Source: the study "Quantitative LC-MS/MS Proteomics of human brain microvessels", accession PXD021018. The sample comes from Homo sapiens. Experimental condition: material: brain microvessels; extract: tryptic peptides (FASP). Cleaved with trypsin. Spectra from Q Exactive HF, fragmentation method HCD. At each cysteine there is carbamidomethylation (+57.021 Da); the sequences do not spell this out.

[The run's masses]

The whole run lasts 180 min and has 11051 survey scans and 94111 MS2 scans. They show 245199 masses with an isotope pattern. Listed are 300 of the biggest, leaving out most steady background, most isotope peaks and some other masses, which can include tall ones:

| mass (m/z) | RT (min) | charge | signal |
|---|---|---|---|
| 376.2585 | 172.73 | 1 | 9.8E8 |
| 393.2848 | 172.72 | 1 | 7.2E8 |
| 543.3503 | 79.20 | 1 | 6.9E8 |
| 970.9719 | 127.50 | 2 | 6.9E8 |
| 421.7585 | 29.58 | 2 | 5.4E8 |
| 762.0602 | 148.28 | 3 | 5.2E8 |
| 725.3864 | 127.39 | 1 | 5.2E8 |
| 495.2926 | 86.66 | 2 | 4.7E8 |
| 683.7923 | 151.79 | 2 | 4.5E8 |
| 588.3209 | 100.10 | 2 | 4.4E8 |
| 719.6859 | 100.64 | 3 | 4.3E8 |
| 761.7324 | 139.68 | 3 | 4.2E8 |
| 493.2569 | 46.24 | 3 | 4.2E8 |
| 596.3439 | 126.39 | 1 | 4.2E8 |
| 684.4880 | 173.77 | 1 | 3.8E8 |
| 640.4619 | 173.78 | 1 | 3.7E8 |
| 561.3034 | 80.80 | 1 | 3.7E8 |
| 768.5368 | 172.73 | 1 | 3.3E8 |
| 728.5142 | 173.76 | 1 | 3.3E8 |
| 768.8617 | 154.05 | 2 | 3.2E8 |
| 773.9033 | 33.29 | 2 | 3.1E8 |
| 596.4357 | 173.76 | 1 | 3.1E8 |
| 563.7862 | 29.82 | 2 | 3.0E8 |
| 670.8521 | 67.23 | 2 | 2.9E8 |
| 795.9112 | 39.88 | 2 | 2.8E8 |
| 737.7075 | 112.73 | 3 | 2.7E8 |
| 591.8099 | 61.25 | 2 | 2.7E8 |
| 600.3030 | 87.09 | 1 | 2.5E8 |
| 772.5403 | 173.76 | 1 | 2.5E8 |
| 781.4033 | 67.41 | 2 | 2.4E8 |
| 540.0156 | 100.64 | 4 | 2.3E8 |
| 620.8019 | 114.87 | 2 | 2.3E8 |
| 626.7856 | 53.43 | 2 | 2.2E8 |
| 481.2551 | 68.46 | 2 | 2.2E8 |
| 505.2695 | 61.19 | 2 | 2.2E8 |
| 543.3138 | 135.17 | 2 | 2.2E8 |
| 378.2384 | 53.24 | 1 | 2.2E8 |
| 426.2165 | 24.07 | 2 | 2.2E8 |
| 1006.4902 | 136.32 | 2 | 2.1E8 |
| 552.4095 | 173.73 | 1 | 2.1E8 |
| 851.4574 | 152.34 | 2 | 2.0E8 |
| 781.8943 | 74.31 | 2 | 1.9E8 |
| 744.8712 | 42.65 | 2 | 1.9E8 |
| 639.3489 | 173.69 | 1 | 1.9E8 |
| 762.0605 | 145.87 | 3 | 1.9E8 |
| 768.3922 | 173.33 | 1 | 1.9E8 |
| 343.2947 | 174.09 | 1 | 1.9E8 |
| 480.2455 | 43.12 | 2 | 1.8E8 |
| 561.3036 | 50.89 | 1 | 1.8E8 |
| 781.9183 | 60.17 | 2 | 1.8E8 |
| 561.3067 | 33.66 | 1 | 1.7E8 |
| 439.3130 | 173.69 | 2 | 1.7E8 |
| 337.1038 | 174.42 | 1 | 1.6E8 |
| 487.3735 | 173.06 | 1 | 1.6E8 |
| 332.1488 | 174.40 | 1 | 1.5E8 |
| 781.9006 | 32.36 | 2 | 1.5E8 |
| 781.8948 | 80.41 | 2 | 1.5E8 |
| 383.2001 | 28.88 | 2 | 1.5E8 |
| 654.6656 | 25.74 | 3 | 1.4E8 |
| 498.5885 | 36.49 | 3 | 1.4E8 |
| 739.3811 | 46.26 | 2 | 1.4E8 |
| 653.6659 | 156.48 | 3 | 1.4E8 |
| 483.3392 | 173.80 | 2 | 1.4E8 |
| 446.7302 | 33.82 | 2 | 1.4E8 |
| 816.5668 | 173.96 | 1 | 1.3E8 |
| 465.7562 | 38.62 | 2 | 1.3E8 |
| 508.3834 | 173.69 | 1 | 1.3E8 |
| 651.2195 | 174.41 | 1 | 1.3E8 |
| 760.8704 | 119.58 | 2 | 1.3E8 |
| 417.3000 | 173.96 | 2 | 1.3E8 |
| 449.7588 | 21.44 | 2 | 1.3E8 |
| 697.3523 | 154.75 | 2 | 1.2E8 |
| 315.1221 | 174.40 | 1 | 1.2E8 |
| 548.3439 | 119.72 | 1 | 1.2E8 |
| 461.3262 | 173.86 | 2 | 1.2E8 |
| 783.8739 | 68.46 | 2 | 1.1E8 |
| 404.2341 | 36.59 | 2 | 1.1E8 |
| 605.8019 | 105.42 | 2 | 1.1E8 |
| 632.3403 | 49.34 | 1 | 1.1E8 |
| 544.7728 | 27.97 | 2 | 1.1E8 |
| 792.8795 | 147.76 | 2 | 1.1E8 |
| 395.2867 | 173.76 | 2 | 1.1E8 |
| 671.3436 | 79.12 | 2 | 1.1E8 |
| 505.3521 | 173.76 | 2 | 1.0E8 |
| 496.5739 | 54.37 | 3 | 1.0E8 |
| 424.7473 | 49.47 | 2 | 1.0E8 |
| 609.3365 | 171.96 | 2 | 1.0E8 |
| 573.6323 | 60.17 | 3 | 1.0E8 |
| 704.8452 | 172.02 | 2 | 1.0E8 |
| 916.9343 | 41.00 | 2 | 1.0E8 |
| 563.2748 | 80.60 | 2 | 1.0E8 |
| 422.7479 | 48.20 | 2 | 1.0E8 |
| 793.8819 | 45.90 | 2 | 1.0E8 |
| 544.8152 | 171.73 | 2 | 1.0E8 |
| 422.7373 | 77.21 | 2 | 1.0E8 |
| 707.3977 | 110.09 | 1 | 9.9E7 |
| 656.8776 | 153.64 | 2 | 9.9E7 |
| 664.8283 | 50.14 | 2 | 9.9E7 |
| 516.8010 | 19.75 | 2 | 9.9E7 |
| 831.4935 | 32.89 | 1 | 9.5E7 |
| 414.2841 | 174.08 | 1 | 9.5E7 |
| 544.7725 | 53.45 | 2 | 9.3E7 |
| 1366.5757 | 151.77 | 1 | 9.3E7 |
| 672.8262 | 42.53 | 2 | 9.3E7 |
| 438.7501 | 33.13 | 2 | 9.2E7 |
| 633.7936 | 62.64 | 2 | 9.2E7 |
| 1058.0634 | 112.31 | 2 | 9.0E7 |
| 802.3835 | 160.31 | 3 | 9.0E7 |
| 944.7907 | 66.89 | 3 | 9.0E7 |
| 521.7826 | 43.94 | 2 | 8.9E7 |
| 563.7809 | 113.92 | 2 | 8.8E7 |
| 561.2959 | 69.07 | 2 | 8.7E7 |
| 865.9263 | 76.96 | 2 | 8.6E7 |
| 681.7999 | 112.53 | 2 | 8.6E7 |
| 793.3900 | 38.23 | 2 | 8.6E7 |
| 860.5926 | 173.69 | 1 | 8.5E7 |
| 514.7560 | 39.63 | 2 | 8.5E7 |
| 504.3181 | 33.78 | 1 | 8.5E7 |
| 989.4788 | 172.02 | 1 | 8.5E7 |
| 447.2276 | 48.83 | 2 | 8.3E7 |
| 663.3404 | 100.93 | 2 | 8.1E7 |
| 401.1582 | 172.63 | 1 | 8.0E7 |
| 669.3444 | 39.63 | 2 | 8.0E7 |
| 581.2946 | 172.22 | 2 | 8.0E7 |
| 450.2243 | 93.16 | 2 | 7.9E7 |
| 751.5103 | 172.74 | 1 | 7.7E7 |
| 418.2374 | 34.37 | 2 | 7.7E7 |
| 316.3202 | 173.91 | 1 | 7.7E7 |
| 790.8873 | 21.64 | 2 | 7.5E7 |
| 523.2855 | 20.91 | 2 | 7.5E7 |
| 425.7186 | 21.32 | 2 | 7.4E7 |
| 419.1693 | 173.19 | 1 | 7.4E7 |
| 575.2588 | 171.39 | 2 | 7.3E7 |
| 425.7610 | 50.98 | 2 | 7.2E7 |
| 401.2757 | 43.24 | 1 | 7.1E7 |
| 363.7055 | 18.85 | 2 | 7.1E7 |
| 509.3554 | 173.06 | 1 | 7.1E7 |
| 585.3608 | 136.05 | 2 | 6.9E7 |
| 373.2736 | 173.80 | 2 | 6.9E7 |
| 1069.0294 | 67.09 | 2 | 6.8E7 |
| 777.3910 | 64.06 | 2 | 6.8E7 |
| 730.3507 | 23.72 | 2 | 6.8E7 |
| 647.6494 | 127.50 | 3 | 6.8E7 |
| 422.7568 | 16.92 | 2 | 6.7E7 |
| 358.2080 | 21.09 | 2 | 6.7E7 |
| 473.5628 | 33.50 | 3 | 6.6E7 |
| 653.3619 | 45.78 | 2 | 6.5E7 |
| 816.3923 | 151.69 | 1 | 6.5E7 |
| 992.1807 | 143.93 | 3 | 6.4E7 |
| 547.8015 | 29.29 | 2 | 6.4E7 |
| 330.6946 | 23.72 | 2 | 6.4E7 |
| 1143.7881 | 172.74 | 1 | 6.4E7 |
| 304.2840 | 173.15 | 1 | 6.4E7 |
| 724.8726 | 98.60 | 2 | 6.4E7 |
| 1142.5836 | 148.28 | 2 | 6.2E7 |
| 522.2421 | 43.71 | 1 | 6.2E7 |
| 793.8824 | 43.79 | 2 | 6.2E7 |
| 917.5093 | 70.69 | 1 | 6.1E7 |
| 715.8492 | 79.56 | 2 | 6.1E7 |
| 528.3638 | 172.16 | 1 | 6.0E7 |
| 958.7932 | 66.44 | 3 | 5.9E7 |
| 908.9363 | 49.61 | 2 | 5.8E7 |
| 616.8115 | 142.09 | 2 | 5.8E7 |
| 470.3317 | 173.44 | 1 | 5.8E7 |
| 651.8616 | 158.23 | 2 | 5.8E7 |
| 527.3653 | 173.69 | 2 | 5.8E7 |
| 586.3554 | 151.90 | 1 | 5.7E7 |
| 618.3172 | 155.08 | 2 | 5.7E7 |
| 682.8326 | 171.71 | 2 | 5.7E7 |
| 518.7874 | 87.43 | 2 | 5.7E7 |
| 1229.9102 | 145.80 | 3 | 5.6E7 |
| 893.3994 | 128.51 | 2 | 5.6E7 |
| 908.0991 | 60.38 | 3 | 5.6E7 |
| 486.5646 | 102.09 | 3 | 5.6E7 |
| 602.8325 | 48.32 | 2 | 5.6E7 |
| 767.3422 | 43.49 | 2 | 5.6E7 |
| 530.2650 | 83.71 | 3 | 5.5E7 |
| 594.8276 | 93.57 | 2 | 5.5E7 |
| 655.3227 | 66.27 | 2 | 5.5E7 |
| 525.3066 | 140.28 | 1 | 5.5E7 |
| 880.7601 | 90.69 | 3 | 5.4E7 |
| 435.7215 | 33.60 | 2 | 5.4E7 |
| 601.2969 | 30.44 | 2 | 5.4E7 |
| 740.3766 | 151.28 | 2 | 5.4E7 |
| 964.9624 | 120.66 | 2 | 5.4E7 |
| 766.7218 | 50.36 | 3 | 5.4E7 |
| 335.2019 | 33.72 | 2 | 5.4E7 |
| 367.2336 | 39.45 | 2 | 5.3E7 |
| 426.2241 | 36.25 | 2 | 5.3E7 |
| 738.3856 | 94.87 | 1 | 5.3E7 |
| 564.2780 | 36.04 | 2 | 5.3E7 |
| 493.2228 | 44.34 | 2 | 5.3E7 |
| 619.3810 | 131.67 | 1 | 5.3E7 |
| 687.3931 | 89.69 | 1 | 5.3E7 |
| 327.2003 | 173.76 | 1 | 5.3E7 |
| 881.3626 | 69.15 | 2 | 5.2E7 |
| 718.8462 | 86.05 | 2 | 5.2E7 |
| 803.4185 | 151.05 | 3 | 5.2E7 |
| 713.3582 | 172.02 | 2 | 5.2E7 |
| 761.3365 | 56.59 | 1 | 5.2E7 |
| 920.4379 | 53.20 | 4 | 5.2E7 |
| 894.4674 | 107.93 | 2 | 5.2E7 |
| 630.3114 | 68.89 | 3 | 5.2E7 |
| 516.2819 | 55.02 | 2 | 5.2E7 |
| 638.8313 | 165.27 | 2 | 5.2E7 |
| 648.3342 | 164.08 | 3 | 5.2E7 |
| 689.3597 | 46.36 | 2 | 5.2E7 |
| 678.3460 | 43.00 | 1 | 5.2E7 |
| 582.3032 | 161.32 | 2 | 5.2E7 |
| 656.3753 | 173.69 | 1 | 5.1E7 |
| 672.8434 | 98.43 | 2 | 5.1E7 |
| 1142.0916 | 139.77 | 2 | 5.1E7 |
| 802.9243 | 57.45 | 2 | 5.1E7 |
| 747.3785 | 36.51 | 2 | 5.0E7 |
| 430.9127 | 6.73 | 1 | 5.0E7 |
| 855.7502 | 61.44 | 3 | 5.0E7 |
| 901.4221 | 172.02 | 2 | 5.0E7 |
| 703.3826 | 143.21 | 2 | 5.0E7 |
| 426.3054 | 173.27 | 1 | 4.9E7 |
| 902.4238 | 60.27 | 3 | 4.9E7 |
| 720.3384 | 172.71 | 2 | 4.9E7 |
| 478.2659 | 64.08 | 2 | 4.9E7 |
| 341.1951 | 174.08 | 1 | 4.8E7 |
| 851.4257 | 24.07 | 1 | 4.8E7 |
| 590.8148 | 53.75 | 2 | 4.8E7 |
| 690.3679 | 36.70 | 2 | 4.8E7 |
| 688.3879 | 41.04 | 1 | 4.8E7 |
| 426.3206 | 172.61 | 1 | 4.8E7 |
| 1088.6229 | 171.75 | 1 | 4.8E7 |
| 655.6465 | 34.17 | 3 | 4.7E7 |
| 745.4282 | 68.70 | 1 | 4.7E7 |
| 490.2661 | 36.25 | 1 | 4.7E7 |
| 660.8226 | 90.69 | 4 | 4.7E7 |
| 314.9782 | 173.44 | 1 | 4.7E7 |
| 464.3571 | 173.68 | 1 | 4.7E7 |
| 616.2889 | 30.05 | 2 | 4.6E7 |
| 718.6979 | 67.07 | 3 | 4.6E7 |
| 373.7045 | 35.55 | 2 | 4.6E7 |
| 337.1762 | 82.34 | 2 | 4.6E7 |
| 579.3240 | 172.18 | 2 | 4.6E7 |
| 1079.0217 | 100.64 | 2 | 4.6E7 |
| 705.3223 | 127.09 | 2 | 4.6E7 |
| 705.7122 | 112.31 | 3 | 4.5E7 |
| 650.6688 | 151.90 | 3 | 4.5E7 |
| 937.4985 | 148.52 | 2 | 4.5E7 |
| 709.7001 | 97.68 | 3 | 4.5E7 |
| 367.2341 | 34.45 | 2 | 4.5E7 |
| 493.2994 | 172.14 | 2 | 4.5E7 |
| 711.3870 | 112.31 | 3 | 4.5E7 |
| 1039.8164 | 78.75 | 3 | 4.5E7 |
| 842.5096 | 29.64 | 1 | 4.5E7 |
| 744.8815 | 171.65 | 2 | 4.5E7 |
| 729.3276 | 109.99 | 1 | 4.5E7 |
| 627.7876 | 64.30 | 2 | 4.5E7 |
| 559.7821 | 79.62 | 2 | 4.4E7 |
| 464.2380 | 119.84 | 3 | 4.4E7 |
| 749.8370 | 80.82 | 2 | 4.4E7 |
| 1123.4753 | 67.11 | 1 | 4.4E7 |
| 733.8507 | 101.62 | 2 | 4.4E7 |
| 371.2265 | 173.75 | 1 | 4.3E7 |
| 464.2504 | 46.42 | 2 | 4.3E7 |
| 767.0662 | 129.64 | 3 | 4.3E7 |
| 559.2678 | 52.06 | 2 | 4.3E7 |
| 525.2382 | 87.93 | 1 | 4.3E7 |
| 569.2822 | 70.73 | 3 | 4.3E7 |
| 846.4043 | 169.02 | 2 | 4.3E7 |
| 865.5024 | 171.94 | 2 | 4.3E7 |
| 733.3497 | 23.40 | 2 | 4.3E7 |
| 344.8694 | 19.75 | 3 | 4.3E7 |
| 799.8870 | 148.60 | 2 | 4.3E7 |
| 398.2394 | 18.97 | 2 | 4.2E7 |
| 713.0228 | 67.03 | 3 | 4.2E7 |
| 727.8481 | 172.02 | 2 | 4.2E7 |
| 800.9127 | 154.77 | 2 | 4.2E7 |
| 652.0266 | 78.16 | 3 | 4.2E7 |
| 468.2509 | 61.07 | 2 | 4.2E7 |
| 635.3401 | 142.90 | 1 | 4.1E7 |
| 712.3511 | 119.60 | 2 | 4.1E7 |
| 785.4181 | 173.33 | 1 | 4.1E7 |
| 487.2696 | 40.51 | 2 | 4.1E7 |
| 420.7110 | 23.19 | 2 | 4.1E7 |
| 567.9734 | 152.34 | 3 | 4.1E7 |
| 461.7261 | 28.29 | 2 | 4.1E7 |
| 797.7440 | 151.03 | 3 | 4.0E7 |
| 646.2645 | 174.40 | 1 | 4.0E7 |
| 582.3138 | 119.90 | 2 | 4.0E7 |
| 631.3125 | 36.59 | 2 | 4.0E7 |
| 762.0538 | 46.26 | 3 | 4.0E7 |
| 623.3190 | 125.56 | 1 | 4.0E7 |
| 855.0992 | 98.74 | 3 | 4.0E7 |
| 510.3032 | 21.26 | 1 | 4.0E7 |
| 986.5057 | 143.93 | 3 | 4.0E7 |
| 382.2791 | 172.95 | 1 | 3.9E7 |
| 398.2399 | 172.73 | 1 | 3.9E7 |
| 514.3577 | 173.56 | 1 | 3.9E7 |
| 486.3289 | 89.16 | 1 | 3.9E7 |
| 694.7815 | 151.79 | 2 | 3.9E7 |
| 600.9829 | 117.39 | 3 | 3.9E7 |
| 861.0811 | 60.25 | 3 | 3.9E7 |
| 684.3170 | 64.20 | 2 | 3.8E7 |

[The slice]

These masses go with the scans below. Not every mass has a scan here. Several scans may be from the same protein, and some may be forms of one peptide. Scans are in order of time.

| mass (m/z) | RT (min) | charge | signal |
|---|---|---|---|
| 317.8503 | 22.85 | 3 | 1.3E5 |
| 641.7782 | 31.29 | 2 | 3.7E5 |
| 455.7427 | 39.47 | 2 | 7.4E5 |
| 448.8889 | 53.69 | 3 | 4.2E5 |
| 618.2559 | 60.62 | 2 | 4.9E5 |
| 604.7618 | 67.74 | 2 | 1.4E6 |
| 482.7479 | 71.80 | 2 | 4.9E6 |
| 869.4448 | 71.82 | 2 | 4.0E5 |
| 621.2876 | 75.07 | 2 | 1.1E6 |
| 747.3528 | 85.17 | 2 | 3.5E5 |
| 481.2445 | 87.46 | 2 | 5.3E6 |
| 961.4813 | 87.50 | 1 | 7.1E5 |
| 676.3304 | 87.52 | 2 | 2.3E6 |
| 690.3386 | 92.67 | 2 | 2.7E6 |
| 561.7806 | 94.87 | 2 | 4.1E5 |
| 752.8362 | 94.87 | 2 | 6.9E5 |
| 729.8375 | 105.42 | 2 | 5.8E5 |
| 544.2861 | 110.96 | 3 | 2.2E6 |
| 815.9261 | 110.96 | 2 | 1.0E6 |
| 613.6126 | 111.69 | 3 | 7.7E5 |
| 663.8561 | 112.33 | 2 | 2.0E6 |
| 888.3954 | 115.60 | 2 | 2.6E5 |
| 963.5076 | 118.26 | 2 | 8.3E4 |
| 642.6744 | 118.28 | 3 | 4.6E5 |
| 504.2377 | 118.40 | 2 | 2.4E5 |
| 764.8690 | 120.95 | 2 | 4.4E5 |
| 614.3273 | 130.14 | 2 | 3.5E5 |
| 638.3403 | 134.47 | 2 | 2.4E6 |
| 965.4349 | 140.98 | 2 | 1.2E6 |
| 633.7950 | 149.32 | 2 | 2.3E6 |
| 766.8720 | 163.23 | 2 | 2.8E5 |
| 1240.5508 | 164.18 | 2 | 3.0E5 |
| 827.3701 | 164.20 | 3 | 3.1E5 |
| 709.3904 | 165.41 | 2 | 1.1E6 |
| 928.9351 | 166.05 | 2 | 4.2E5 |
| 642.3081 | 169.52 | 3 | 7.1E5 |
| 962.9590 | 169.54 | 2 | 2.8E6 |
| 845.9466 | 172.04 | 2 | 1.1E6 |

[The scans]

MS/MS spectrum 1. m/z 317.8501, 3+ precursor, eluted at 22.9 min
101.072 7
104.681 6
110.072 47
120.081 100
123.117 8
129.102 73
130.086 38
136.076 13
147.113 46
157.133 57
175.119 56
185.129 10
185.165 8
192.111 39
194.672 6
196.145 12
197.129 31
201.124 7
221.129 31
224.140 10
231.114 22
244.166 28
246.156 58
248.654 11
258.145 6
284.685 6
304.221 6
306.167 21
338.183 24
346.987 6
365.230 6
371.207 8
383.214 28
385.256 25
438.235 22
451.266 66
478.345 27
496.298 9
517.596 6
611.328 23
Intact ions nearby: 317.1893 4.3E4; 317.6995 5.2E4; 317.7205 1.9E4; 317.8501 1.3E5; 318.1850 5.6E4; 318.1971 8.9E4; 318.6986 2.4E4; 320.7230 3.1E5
Candidate: QLVDLHAR, very strong
Annotation: y2 (246.16), y1 (175.12), immonium H (110.07), y3(2+) (192.11), y3 (383.21), y5 (611.33), b4-H2O (438.24), y5(2+) (306.17), y4(2+) (248.65), b2-H2O (224.14), y4 (496.30), a1 (101.07)

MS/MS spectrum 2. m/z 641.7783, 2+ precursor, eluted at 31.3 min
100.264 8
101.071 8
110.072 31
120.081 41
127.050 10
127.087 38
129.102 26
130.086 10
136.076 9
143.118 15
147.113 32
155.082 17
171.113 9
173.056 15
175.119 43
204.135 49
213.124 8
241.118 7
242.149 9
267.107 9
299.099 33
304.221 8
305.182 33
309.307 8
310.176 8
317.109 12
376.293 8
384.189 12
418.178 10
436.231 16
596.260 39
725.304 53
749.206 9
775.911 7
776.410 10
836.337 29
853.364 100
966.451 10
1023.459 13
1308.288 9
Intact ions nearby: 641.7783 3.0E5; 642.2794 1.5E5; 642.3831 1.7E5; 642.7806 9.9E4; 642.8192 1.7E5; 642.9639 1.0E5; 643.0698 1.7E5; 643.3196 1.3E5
Candidate: GDSGIQECFNR, very strong
Annotation: y6 (853.36), y5 (725.30), y1 (175.12), immonium F (120.08), y4 (596.26), b4-H2O (299.10), y6-NH3 (836.34), y3 (436.23), internal GI-CO (143.12), b2 (173.06), b4 (317.11), y6-H2O(2+) (418.18), y7 (966.45), internal IQ (242.15), internal GI (171.11), immonium Q (101.07)

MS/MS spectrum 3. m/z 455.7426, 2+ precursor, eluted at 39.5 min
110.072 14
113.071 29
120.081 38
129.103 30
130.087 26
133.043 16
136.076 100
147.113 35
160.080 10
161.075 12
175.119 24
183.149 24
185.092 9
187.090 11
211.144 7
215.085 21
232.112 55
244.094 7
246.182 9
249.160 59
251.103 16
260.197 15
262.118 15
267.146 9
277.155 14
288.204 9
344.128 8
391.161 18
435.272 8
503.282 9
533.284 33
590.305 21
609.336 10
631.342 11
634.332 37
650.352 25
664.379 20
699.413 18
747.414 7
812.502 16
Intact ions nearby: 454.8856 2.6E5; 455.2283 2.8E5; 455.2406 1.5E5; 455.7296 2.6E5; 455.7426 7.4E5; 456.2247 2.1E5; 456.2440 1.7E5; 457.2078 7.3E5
Candidate: YITPNFR, strong
Annotation: immonium Y (136.08), a2 (249.16), immonium F (120.08), y5 (634.33), y4 (533.28), y1 (175.12), b2 (277.16), y4(2+) (267.15), y6 (747.41)

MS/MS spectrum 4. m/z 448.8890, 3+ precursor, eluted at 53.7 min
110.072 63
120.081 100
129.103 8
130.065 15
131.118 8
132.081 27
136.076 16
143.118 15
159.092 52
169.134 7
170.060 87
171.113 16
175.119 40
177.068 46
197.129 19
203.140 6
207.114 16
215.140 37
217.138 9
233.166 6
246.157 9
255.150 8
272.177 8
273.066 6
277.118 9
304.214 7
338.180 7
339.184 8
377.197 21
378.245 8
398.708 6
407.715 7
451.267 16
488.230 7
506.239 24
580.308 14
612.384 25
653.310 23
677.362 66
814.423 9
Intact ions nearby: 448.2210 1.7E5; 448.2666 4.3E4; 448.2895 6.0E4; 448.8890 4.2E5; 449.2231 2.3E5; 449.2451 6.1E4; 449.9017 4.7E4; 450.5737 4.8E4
Candidate: WLCAHPELYR, very strong
Annotation: y5 (677.36), immonium H (110.07), immonium W (159.09), y1 (175.12), immonium Y (136.08), y3 (451.27), y4 (580.31), y6 (814.42), a2 (272.18), y5(2+) (339.18), y6(2+) (407.72), y2 (338.18), y6-H2O(2+) (398.71)

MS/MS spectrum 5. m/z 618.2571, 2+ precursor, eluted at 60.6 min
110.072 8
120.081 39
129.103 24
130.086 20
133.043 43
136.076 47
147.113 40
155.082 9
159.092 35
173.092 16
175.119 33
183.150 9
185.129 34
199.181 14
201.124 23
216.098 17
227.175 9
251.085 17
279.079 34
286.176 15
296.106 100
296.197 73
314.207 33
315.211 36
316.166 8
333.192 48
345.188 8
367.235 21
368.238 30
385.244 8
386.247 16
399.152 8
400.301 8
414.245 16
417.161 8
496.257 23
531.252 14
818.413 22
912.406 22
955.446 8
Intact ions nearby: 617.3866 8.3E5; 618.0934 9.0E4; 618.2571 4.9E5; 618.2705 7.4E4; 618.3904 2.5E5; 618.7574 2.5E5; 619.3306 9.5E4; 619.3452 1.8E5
Candidate: CYDDSVYWK, very strong
Annotation: a2 (296.11), y2 (333.19), immonium Y (136.08), a1 (133.04), y1 (147.11), immonium W (159.09), y1-H2O (129.10), y3 (496.26), y7 (912.41), y1-NH3 (130.09), internal DDSV (417.16), y2-NH3 (316.17)

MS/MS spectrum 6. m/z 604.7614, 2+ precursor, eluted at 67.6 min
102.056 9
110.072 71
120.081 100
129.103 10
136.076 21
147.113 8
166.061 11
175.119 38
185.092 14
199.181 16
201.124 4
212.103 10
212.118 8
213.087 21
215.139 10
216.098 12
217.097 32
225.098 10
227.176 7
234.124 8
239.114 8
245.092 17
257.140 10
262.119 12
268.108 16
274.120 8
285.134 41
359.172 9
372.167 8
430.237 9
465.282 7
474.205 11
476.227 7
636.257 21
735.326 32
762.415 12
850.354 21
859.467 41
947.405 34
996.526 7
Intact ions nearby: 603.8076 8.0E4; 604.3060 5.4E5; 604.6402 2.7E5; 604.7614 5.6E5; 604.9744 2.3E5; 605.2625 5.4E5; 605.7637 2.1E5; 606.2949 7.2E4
Candidate: FNPDVCWDR, very strong
Annotation: immonium F (120.08), y1 (175.12), y7 (947.41), y5 (735.33), y4 (636.26), internal PD (213.09), y6 (850.35), b2-NH3 (245.09), internal PD-CO (185.09), b2 (262.12), internal NP (212.10), b3 (359.17), a2 (234.12), y3 (476.23)

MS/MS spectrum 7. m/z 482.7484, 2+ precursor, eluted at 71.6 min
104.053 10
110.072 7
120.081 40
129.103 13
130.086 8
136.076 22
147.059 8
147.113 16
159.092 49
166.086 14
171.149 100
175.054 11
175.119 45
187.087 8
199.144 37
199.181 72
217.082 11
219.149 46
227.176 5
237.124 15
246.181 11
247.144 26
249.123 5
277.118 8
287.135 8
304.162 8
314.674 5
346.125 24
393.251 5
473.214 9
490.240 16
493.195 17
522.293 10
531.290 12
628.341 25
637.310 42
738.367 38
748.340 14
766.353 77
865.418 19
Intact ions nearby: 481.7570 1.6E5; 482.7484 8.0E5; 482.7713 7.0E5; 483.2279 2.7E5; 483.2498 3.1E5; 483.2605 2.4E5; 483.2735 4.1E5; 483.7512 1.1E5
Candidate: VVEFWER, very strong
Annotation: a2 (171.15), y5 (766.35), immonium W (159.09), y1 (175.12), y4 (637.31), immonium F (120.08), b2 (199.14), y6 (865.42), y3 (490.24), y5-H2O (748.34), y3-NH3 (473.21), y2-NH3 (287.14), internal EF (277.12), y2 (304.16), internal EF-CO (249.12)

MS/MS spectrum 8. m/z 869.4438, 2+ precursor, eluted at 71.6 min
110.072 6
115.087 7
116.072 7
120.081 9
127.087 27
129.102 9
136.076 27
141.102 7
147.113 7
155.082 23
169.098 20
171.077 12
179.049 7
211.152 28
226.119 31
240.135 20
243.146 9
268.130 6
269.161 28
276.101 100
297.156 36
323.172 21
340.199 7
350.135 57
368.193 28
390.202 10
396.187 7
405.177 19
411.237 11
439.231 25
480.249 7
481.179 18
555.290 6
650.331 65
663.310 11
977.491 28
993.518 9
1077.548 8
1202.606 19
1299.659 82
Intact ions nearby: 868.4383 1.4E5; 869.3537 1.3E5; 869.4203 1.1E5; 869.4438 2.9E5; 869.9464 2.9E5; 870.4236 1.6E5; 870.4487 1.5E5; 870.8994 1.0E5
Candidate: AAPAGAPPQPQDLEFTK, strong
Annotation: y11 (1299.66), y11(2+) (650.33), internal APAG (297.16), internal PAG (226.12), b5 (368.19), y8 (977.49), b6 (439.23), internal PPQ (323.17), b3 (240.14), y10 (1202.61), a6 (411.24), internal PPQPQD (663.31), internal LEF (390.20), immonium F (120.08), y1-H2O (129.10), a2 (115.09), a5 (340.20), y1 (147.11), y8-H2O(2+) (480.25)

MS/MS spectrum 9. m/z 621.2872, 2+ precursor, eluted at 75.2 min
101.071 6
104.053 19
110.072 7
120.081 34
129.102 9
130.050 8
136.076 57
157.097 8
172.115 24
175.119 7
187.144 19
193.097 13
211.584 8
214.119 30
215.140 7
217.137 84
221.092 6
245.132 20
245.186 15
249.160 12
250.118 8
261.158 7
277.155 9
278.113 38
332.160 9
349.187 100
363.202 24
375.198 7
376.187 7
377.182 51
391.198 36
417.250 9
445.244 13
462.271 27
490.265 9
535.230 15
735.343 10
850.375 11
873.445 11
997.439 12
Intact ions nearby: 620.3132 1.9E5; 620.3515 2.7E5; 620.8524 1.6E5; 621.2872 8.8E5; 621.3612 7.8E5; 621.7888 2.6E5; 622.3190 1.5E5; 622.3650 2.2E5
Candidate: MLFDSICNNK, strong
Annotation: a2 (217.14), immonium F (120.08), b2 (245.13), immonium M (104.05), y4 (535.23), y8 (997.44), y7 (850.38), y6 (735.34), y1-H2O (129.10), y3 (375.20), y2 (261.16), internal LFD (376.19)

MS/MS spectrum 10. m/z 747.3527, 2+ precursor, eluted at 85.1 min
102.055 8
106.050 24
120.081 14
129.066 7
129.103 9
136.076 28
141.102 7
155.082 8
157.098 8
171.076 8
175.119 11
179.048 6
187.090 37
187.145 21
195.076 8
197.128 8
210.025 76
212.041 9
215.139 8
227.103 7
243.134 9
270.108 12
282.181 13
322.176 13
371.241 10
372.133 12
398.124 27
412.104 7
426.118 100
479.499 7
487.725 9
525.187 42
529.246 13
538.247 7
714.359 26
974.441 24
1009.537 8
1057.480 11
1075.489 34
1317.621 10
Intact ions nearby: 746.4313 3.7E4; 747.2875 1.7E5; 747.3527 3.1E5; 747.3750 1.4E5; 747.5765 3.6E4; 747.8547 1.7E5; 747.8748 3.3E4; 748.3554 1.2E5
Candidate: TIRPMDMETIEAS, very strong
Annotation: b9 (1075.49), b6 (714.36), y1 (106.05), b8 (974.44), a2 (187.15), b9-H2O(2+) (529.25), b9-H2O (1057.48), b3 (371.24), b11 (1317.62), b8(2+) (487.73), b2-H2O (197.13), b2 (215.14), immonium E (102.06), b9(2+) (538.25)

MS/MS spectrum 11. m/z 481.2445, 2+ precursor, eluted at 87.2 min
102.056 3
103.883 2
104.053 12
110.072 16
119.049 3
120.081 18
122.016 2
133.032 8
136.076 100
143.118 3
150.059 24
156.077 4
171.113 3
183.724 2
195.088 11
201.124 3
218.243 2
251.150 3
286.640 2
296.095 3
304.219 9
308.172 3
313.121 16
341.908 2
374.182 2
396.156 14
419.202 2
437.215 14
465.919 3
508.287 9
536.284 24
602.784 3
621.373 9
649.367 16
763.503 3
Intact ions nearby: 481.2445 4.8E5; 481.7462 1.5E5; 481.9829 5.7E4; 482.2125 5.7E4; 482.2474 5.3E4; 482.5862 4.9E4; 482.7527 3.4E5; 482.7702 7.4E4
Candidate: HGLEVIYM, very strong
Annotation: immonium Y (136.08), y1 (150.06), b5 (536.28), immonium H (110.07), b6 (649.37), y2 (313.12), b4 (437.22), immonium M (104.05), b2 (195.09), a5 (508.29), a6 (621.37), b3 (308.17), internal GL (171.11), immonium E (102.06), internal GL-CO (143.12), b4-H2O (419.20)

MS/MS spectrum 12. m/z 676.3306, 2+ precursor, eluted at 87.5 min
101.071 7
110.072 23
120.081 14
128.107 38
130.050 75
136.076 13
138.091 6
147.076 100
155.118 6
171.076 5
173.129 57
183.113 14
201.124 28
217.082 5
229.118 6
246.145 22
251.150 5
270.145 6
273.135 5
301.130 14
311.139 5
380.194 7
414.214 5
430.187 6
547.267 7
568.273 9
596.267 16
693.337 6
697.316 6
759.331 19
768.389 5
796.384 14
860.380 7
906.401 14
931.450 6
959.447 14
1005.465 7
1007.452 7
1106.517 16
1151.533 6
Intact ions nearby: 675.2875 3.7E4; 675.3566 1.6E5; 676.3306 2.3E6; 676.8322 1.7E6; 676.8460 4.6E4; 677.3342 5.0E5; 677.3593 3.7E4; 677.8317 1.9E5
Candidate: VTSEELHYFVQ, very strong
Annotation: y1 (147.08), y1-NH3 (130.05), a2 (173.13), b2 (201.12), immonium H (110.07), y2 (246.15), b9 (1106.52), immonium F (120.08), b8 (959.45), b7 (796.38), b2-H2O (183.11), internal HY (301.13), immonium Y (136.08), internal HYFV (547.27), internal ELH (380.19), immonium Q (101.07), y5 (693.34), y2-NH3 (229.12), y9 (1151.53), a8 (931.45), b3-H2O (270.15), internal LHY (414.21), internal YF (311.14), internal LH (251.15), a7 (768.39), internal HY-CO (273.14), internal SE (217.08)

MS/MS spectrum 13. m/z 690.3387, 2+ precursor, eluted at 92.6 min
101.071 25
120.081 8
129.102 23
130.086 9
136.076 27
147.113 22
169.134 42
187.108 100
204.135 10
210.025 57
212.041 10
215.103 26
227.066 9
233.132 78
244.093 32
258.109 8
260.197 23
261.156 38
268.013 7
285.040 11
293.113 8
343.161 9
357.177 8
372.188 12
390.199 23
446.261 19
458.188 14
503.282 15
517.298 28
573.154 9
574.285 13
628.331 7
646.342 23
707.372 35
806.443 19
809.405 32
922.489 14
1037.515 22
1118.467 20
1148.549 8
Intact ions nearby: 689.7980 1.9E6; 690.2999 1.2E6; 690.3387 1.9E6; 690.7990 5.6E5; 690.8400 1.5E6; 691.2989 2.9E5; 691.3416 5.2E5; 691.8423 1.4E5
Candidate: DVQDLYEAGELK, very strong
Annotation: a2 (187.11), internal QD (244.09), y7 (809.41), y5 (517.30), immonium Y (136.08), b2 (215.10), immonium Q (101.07), y1-H2O (129.10), y6 (646.34), y2 (260.20), y1 (147.11), y9 (1037.52), y4 (446.26), y8 (922.49), b4 (458.19), y10-H2O(2+) (574.29), b3 (343.16), y1-NH3 (130.09), y10-NH3 (1148.55), internal QDL (357.18), internal YE (293.11), internal EAG (258.11), y6-H2O (628.33)

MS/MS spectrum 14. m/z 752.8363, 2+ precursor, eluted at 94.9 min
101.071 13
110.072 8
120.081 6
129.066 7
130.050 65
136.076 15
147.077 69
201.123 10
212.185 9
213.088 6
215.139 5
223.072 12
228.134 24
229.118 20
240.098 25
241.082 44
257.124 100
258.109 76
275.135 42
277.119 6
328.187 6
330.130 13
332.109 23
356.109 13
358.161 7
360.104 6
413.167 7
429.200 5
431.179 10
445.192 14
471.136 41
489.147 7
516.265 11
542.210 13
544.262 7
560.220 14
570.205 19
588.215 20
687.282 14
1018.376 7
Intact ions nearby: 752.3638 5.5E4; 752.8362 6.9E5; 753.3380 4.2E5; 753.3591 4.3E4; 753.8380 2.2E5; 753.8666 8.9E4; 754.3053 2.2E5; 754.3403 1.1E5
Candidate: EEDDVVSEDLVQQ, very strong
Annotation: y2-H2O (257.12), y2-NH3 (258.11), y1 (147.08), y1-NH3 (130.05), b2-H2O (241.08), y2 (275.14), b4-H2O (471.14), internal VQ (228.13), internal SED (332.11), b5 (588.22), internal DL (229.12), b5-H2O (570.21), internal SEDL (445.19), b6 (687.28), a5 (560.22), immonium Q (101.07), b3-H2O (356.11), internal DDV (330.13), internal DL-CO (201.12), internal VSED (431.18), b9 (1018.38), b4 (489.15), internal EDL (358.16), y1-H2O (129.07), internal EDD (360.10), internal DLV (328.19), internal DDVV (429.20)

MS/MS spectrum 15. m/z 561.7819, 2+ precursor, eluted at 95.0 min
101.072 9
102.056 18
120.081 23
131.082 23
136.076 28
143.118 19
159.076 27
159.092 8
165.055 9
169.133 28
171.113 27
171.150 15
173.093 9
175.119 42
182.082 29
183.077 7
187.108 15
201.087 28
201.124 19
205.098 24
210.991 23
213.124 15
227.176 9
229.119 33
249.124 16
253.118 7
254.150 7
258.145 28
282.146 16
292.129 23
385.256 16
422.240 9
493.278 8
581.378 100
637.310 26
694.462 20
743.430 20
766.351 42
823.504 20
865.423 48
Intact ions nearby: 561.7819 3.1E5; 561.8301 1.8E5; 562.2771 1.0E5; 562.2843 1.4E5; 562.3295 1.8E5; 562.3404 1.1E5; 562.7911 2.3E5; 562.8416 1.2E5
Against scan 7, the neutral mass is about 158.07 Da heavier. Shared peaks include that scan's y1, y4, y5 and y6.
Candidate: SAVVEFWER, very strong
Annotation: y6 (865.42), y1 (175.12), y5 (766.35), b3 (258.15), b2 (159.08), y4 (637.31), immonium F (120.08), a2 (131.08), immonium E (102.06), immonium W (159.09)

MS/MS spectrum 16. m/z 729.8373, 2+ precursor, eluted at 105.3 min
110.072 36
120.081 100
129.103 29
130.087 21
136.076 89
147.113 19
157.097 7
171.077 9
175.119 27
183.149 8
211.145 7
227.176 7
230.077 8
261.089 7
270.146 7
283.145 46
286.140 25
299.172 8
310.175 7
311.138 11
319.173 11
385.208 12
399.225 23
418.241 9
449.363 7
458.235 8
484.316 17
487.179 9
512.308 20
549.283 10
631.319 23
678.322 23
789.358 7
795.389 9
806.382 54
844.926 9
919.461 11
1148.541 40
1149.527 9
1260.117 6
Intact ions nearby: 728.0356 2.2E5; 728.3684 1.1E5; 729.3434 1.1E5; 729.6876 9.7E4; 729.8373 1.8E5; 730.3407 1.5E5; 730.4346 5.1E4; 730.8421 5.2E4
Candidate: FYDNIQEMVGSR, very strong
Annotation: immonium F (120.08), immonium Y (136.08), y7 (806.38), a2 (283.15), y10 (1148.54), internal VG-CO (129.10), y1 (175.12), y6 (678.32), y3 (319.17), y8 (919.46), b2 (311.14), y5 (549.28), y4 (418.24), internal DN (230.08), internal VG (157.10), y7-NH3 (789.36), internal EM (261.09)

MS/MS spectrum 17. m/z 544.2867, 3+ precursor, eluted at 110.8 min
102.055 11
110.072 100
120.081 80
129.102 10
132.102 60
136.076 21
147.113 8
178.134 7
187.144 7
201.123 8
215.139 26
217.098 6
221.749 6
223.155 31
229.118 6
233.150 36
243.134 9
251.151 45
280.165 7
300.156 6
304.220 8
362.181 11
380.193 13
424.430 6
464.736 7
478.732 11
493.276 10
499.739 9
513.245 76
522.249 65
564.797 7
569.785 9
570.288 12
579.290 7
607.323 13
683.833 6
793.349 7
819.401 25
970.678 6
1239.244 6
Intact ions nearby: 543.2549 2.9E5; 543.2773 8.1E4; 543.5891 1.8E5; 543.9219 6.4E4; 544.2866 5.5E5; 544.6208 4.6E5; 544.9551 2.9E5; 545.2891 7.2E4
Candidate: HLEINPDHSIIETL, very strong
Annotation: immonium H (110.07), b9-H2O(2+) (513.25), b9(2+) (522.25), y1 (132.10), b2 (251.15), y2 (233.15), a2 (223.16), y2-H2O (215.14), b7 (819.40), b5 (607.32), b3 (380.19), y10(2+) 13C (570.29), b3-H2O (362.18), b8(2+) (478.73), immonium E (102.06), b4 (493.28), y10(2+) (569.79), internal LE (243.13), internal SI (201.12)

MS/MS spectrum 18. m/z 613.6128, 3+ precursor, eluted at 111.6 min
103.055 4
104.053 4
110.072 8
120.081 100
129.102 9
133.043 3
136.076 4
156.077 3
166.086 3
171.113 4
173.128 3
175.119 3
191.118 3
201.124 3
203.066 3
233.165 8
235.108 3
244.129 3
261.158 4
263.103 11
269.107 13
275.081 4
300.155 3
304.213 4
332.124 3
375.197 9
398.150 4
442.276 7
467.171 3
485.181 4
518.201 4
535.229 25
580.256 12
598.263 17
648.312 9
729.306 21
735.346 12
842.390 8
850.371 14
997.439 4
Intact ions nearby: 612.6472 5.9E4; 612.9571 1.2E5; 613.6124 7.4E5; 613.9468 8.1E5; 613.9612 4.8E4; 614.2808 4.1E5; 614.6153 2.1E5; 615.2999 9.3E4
Against scan 9, the neutral mass is about 597.26 Da heavier. Shared peaks include scan 9's y2, y3, y4, y6, y7 and y8. Shifted by that mass: scan 9's b2 to 842.39 (b7 here).
Candidate: MHESLMLFDSICNNK, very strong
Annotation: immonium F (120.08), y4 (535.23), b6 (729.31), b5 (598.26), y7 (850.37), b2 (269.11), b5-H2O (580.26), y6 (735.35), internal FD (263.10), y5 (648.31), y1-H2O (129.10), y3 (375.20), immonium H (110.07), b7 (842.39), y4-NH3 (518.20), internal CN (275.08), y8 (997.44), b3 (398.15), y2 (261.16), b4 (485.18), immonium M (104.05), immonium C(cam) (133.04), b4-H2O (467.17), internal SL-CO (173.13), y2-NH3 (244.13), internal SL (201.12), internal DS (203.07), internal FD-CO (235.11)

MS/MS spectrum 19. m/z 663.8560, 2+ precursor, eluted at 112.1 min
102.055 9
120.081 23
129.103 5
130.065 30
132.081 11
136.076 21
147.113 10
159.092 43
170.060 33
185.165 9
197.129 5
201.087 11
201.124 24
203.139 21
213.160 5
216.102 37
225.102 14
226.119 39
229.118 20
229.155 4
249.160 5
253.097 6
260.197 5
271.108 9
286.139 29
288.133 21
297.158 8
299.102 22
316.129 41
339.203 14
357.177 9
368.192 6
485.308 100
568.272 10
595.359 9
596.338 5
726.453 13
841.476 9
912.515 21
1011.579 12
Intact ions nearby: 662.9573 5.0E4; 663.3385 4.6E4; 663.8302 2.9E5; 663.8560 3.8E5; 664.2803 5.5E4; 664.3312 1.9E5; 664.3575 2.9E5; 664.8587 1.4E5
Candidate: WEVADLQPQLK, very strong
Annotation: y4 (485.31), immonium W (159.09), b2 (316.13), internal VAD (286.14), a2 (288.13), y8 (912.52), internal LQP (339.20), y6 (726.45), y9 (1011.58), y1 (147.11), immonium E (102.06), y7 (841.48), internal DLQ (357.18), y1-H2O (129.10), y5-NH3 (596.34), y2 (260.20)

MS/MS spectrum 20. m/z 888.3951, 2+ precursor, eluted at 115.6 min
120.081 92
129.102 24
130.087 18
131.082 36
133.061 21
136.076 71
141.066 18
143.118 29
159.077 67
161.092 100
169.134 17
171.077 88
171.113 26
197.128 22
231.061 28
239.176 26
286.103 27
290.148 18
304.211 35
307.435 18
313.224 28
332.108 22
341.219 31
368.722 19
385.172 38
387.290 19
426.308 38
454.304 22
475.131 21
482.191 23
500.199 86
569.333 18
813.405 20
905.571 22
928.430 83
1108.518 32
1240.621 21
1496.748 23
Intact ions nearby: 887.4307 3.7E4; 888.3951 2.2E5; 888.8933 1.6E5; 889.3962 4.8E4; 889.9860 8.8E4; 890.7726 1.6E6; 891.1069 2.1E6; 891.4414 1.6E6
Candidate: LGLGIDEDDPTADDTSAA, strong
Annotation: y2 (161.09), internal PTADD (500.20), b9 (928.43), a5 (426.31), internal DPTA (385.17), b11-H2O (1108.52), b4 (341.22), a2 (143.12), a4 (313.22), b2 (171.11), b5 (454.30), internal DDT (332.11), internal DEDD (475.13), b8 (813.41), b6 (569.33)

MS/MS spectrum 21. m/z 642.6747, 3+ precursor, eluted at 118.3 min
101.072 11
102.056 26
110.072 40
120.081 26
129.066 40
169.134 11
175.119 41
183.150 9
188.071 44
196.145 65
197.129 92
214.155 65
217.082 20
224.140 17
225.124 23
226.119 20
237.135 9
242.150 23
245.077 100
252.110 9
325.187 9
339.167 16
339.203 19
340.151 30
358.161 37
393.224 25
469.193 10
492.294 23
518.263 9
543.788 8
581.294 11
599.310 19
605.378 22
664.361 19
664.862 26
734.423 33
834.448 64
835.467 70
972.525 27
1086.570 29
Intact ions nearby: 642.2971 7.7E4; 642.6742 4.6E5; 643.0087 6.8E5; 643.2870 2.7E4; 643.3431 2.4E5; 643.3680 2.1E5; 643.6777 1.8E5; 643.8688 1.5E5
Candidate: QIDEILQNHTEIVFAR, very strong
Annotation: internal DE (245.08), y7 (835.47), a2 (214.16), y1 (175.12), immonium H (110.07), internal IDE (358.16), y6 (734.42), b3-NH3 (340.15), y9 (1086.57), y8 (972.53), immonium F (120.08), y11(2+) 13C (664.86), immonium E (102.06), y3 (393.22), b2 (242.15), b2-NH3 (225.12), y4 (492.29), y5 (605.38), internal DE-CO (217.08), b5 (599.31), y11(2+) (664.36), b2-H2O (224.14), b3-H2O (339.17), a1 (101.07), b5-H2O (581.29), b4-NH3 (469.19), internal NH (252.11), y9(2+) (543.79)

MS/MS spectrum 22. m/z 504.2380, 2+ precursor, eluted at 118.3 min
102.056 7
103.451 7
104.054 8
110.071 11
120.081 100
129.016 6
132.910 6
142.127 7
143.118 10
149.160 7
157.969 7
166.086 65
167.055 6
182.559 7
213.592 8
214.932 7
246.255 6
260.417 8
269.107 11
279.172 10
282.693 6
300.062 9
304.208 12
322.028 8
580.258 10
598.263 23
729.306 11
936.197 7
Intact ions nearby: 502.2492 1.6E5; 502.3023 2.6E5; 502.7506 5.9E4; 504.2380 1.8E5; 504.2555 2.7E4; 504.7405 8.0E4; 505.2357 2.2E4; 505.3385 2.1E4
Relative to scan 18, this peptide measures about 831.36 Da lighter. Recurring here: scan 18's b2, b5 and b6. Shifted by that mass: scan 18's y8 to 166.09 (y1 here).
Candidate: MHESLMLF, strong
Annotation: immonium F (120.08), y1 (166.09), b5 (598.26), immonium H (110.07), b6 (729.31), b2 (269.11), b5-H2O (580.26), y2 (279.17), immonium M (104.05), immonium E (102.06)

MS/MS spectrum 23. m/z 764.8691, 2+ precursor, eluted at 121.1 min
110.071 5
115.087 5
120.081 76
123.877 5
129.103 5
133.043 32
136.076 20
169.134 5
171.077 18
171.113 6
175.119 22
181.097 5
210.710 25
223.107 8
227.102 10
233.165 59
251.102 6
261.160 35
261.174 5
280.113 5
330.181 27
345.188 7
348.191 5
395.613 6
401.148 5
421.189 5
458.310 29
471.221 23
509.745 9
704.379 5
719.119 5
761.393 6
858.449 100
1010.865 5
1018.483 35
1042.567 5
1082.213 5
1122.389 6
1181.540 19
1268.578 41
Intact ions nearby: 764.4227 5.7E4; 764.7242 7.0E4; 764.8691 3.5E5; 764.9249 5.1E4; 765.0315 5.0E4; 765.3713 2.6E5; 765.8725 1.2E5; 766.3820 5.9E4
Candidate: FLSYCPGMDVALR, very strong
Annotation: y8 (858.45), immonium F (120.08), a2 (233.17), y11 (1268.58), y9 (1018.48), b2 (261.16), immonium C(cam) (133.04), y4 (458.31), b3-H2O (330.18), y1 (175.12), immonium Y (136.08), y10 (1181.54), y9(2+) (509.75), internal SY-CO (223.11), internal SY (251.10), y7 (761.39), internal VA (171.11), y6 (704.38), b3 (348.19), internal PGMD (401.15)

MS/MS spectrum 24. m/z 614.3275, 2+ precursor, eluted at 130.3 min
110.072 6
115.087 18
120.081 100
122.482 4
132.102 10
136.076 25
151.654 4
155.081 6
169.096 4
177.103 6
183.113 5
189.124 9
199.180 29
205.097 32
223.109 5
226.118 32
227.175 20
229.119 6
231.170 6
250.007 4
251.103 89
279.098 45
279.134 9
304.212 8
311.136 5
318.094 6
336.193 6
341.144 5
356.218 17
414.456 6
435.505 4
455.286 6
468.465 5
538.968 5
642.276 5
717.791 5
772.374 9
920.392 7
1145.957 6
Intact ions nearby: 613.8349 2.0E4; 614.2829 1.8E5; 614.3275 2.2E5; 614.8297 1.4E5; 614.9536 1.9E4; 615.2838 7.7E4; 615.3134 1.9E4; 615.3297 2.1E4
Candidate: LLEVSDDPQVL, strong
Annotation: a2 (199.18), b2 (227.18), b3 (356.22), y1 (132.10), b7 (772.37), y2 (231.17), b4 (455.29)

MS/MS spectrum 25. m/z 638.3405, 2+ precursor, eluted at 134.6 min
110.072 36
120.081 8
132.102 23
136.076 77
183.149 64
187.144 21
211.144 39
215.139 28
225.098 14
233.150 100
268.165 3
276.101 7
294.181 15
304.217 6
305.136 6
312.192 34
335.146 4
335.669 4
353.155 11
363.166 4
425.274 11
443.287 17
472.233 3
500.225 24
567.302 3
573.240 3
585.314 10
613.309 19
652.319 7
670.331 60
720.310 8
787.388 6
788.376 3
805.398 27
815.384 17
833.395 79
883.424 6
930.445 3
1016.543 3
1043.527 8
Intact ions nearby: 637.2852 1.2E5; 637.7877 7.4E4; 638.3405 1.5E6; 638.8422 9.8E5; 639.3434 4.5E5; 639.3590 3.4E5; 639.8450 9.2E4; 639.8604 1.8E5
Candidate: HSQFIGYPITL, moderate or HSQFLGYPITL, very weak
Mass alone cannot separate the I and L versions.
Annotation under the best match: y2 (233.15), b7 (833.40), immonium Y (136.08), internal PI-CO (183.15), b6 (670.33), internal PI (211.14), immonium H (110.07), internal PIT (312.19), y2-H2O (215.14), a7 (805.40), b4 (500.23), y1 (132.10), b5 (613.31), b7-H2O (815.38), y4 (443.29), internal PIT-H2O (294.18), b2 (225.10), y4-H2O (425.27), b3 (353.16), a5 (585.31), b9 (1043.53), immonium F (120.08), b6-H2O (652.32), b6(2+) (335.67), b3-H2O (335.15), internal SQF (363.17), b8 (930.45), a4 (472.23)

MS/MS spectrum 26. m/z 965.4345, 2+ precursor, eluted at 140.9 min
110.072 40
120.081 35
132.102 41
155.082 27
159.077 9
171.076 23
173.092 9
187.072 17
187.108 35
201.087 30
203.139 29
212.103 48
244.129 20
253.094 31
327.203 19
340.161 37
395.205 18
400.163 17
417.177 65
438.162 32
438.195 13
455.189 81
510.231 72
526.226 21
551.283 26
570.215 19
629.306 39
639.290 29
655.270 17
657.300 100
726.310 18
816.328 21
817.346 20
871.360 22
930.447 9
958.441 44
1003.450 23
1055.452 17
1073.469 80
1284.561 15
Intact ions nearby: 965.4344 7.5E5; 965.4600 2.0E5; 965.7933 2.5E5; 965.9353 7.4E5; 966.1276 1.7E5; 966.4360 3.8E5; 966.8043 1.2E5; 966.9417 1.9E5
Candidate: GSIHDFPGFDPNQDAEAL, strong
Annotation: b6 (657.30), internal DPNQ (455.19), b10 (1073.47), b5 (510.23), internal DFPG (417.18), internal PN (212.10), b9 (958.44), y1 (132.10), immonium H (110.07), a6 (629.31), internal PNQ (340.16), immonium F (120.08), internal HD (253.09), internal AE (201.09), y2 (203.14), b6-H2O (639.29), internal PG (155.08), internal PNQDA (526.23), b4 (395.21), internal DA (187.07), b10-H2O (1055.45), internal HDF (400.16), internal PNQDAE (655.27), b12 (1284.56), internal AE-CO (173.09), internal DA-CO (159.08), a9 (930.45)

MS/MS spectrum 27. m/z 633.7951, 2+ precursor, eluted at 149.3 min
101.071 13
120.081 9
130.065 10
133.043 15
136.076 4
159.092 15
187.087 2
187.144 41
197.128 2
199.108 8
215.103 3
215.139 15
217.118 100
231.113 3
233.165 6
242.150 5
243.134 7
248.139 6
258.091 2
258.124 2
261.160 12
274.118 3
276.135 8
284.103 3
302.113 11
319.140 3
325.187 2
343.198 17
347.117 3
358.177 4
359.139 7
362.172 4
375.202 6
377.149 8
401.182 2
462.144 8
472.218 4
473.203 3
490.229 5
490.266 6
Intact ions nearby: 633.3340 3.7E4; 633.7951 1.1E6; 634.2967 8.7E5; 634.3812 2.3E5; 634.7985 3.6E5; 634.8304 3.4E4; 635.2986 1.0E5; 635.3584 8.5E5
Candidate: TIQFVDWCPT, very strong
Annotation: y2 (217.12), a2 (187.14), b3 (343.20), immonium W (159.09), immonium C(cam) (133.04), b2 (215.14), immonium Q (101.07), internal DW (302.11), immonium F (120.08), y3 (377.15), internal QF (276.14), internal DWC (462.14), y2-H2O (199.11), y3-H2O (359.14), b4 (490.27), internal QFV (375.20), internal QF-CO (248.14), internal QFVD (490.23), internal IQ (242.15), internal FVD (362.17), internal DW-CO (274.12), internal WC (347.12), internal VD (215.10), internal VDW (401.18), b3-H2O (325.19), b2-H2O (197.13), internal CP (258.09)

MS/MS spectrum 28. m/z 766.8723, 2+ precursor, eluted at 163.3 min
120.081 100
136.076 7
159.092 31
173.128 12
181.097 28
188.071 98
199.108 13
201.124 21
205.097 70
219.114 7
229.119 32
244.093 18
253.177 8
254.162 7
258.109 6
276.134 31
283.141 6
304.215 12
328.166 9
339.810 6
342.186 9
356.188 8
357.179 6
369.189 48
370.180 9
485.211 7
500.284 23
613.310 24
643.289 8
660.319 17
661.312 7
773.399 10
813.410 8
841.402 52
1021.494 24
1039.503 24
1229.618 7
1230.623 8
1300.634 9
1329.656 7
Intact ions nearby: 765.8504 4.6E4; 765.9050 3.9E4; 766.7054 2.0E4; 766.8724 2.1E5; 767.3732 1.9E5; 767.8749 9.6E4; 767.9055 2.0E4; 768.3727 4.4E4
Candidate: RPDPFPMPTFAAW, very strong
Annotation: immonium F (120.08), y1 (205.10), b7 (841.40), b3 (369.19), immonium W (159.09), y2 (276.13), internal PT-H2O (181.10), b9 (1039.50), b5 (613.31), b9-H2O (1021.49), internal PT (199.11), a7 (813.41), b2 (254.16), internal FA (219.11)

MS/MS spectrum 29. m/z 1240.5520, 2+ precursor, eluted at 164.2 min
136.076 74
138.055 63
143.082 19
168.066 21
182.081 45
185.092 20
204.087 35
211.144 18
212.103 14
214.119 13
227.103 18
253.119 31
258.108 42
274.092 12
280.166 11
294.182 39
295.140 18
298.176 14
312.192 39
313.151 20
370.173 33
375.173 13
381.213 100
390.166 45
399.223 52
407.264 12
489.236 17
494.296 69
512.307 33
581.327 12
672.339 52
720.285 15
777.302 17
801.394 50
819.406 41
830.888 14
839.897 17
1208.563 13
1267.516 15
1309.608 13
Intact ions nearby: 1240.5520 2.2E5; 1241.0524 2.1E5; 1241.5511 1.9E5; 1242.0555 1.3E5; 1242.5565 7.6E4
Candidate: SPLTICFPEYTGPNTYEDAAAY, strong
Annotation: b4-H2O (381.21), immonium Y (136.08), b5-H2O (494.30), b6 (672.34), b4 (399.22), b7-H2O (801.39), y1 (182.08), internal PEY (390.17), internal DAA (258.11), b7 (819.41), internal PLT-H2O (294.18), internal PLT (312.19), b5 (512.31), internal TGPN (370.17), y2 (253.12), b2 (185.09), internal PNT (313.15), internal AA (143.08), internal PL (211.14), internal PE (227.10), internal PNT-H2O (295.14), internal PNTYED (720.29), b3 (298.18), internal PN (212.10), b11 (1309.61), b10 (1208.56), internal AAA (214.12), b3-H2O (280.17)

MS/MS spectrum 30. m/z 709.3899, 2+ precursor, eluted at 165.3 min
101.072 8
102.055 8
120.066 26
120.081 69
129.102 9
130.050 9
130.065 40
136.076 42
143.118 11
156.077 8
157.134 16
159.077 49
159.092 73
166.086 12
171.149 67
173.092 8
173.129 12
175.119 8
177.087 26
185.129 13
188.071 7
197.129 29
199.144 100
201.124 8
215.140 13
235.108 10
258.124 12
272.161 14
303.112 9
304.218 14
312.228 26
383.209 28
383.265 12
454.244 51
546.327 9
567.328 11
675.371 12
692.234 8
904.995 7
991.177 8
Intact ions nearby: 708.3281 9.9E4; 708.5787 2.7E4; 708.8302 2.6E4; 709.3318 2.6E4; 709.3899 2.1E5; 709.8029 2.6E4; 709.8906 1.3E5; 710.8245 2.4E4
Candidate: VVLAYEPVWAIGT, very strong
Annotation: b2 (199.14), immonium W (159.09), a2 (171.15), internal PVWA (454.24), y2-H2O (159.08), immonium Y (136.08), internal PV (197.13), internal PVW (383.21), y2 (177.09), y1 (120.07), b3 (312.23), internal LA-CO (157.13), y3-H2O (272.16), internal LA (185.13), b4 (383.27), internal WA (258.12), b6 (675.37), internal PVWAI (567.33), internal AY (235.11), b5 (546.33), y1-H2O (102.06)

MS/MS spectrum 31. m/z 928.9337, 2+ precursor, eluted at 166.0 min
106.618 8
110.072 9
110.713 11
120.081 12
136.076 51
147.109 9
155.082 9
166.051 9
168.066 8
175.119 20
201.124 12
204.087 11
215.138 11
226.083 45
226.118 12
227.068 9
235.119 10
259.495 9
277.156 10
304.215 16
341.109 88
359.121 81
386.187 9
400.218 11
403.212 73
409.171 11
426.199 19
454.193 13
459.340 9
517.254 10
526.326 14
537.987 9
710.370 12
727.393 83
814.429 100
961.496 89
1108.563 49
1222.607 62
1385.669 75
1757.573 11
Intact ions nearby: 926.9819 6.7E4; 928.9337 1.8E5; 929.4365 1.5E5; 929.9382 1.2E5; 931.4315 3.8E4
Candidate: ENDIYNFFSPLNPMR, very strong
Annotation: y7 (814.43), y8 (961.50), b3-H2O (341.11), y6 (727.39), b3 (359.12), y11 (1385.67), y3 (403.21), y10 (1222.61), immonium Y (136.08), y9 (1108.56), b2-H2O (226.08), y1 (175.12), b4-H2O (454.19), y6-NH3 (710.37), immonium F (120.08), internal IY (277.16), y4 (517.25), y3-NH3 (386.19), b2-NH3 (227.07)

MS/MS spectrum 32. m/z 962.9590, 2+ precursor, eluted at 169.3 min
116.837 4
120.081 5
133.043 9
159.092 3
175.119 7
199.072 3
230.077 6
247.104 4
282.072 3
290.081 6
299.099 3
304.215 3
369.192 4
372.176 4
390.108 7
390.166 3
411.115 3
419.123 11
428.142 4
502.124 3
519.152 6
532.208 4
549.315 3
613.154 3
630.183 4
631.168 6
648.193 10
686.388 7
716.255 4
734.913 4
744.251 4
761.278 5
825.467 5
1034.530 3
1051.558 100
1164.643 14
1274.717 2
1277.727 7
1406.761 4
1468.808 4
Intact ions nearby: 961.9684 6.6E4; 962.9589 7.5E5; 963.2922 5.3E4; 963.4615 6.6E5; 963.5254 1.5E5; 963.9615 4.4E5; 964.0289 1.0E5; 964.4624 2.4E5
Candidate: DNCEELIPEYLNFIR, very strong
Annotation: y8 (1051.56), y9 (1164.64), internal CEE (419.12), b5 (648.19), immonium C(cam) (133.04), y1 (175.12), b3 (390.11), y10 (1277.73), internal CE (290.08), b2 (230.08), b4 (519.15), b5-NH3 (631.17), y6 (825.47), b6 (761.28), immonium F (120.08), y11 (1406.76), internal CEEL (532.21), b6-NH3 (744.25), b5-H2O (630.18), internal EEL (372.18), y4 (549.32), internal PEY (390.17), y8-NH3 (1034.53), b4-NH3 (502.12)

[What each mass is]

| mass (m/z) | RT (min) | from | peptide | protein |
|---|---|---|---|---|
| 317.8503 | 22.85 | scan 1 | QLVDLHAR | GPX4 |
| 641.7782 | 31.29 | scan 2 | GDSGIQECFNR | GNAO1 |
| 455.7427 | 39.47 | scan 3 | YITPNFR | SLC6A1 |
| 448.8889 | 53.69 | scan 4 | WLCAHPELYR | PALD1 |
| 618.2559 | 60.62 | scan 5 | CYDDSVYWK | RHAG |
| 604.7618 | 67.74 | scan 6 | FNPDVCWDR | NDUFA4 |
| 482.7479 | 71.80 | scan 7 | VVEFWER | SLC6A1 |
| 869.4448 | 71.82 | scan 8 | AAPAGAPPQPQDLEFTK | UQCRC2 |
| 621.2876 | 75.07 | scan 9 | MLFDSICNNK | GNAO1 |
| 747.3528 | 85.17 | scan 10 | TIRPMDMETIEAS | PDHB |
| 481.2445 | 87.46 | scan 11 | HGLEVIYM | HSP90AA1 (or a close relative) |
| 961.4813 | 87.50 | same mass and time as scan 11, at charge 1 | HGLEVIYM | HSP90AA1 (or a close relative) |
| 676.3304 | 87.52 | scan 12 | VTSEELHYFVQ | UQCRC2 |
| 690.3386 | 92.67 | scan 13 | DVQDLYEAGELK | ANXA6 |
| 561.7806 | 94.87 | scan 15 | SAVVEFWER | SLC6A1 |
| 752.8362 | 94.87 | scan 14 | EEDDVVSEDLVQQ | ANXA6 |
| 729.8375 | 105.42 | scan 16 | FYDNIQEMVGSR | SLC6A1 |
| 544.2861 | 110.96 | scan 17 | HLEINPDHSIIETL | HSP90AA1 |
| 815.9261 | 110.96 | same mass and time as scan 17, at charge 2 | HLEINPDHSIIETL | HSP90AA1 |
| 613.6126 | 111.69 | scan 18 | MHESLMLFDSICNNK | GNAO1 |
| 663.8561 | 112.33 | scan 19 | WEVADLQPQLK | UQCRC2 |
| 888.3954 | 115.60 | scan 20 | LGLGIDEDDPTADDTSAA | HSP90AA1 |
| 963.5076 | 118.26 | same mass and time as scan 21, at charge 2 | QIDEILQNHTEIVFAR | ATP1A3 |
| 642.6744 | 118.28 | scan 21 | QIDEILQNHTEIVFAR | ATP1A3 |
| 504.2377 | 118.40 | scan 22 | MHESLMLF | GNAO1 |
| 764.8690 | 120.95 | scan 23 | FLSYCPGMDVALR | ATP1A3 |
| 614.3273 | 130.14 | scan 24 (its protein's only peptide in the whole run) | LLEVSDDPQVL | ATP6V1H (rests on one peptide) |
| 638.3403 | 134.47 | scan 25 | HSQFIGYPITL (I or L uncertain) | HSP90AA1 (or a close relative) |
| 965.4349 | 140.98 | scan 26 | GSIHDFPGFDPNQDAEAL | ANXA6 |
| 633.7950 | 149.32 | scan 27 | TIQFVDWCPT | TUBA1A (or a close relative) |
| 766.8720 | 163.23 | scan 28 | RPDPFPMPTFAAW | CALHM5 |
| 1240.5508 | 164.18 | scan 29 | SPLTICFPEYTGPNTYEDAAAY | GNAO1 |
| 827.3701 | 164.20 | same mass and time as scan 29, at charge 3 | SPLTICFPEYTGPNTYEDAAAY | GNAO1 |
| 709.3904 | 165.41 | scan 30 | VVLAYEPVWAIGT | TPI1 |
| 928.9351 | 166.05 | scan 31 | ENDIYNFFSPLNPMR | HNRNPH2 |
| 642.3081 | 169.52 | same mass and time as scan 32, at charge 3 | DNCEELIPEYLNFIR | HSP90AA1 (or a close relative) |
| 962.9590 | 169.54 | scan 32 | DNCEELIPEYLNFIR | HSP90AA1 (or a close relative) |
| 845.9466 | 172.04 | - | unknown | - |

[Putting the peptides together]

- Scans 2, 9, 18, 22 and 29: 5 peptides of Guanine nucleotide-binding protein G(o) subunit alpha (GNAO1, P09471). These scans cover residues 133-143, 244-258 and 282-303 of its 354 residues.
- Scans 3, 7, 15 and 16: 4 peptides of Sodium- and chloride-dependent GABA transporter 1 (SLC6A1, P30531). These scans cover residues 187-195, 271-277 and 480-491 of its 599 residues.
- Scans 8, 12 and 19: 3 peptides of Cytochrome b-c1 complex subunit 2, mitochondrial (UQCRC2, P22695). These scans cover residues 26-42, 149-159 and 200-210 of its 453 residues.
- Scans 11, 17, 20, 25 and 32: 5 peptides of Heat shock protein HSP 90-alpha (HSP90AA1, P07900). These scans cover residues 210-220, 372-386, 514-521, 633-646 and 694-711 of its 732 residues. 3 of the peptides could also come from a close relative.
- Scans 13, 14 and 26: 3 peptides of Annexin A6 (ANXA6, P08133). These scans cover residues 12-29 and 167-191 of its 673 residues.
- Scans 21 and 23: 2 peptides of Sodium/potassium-transporting ATPase subunit alpha-3 (ATP1A3, P13637). These scans cover residues 667-682 and 957-969 of its 1013 residues.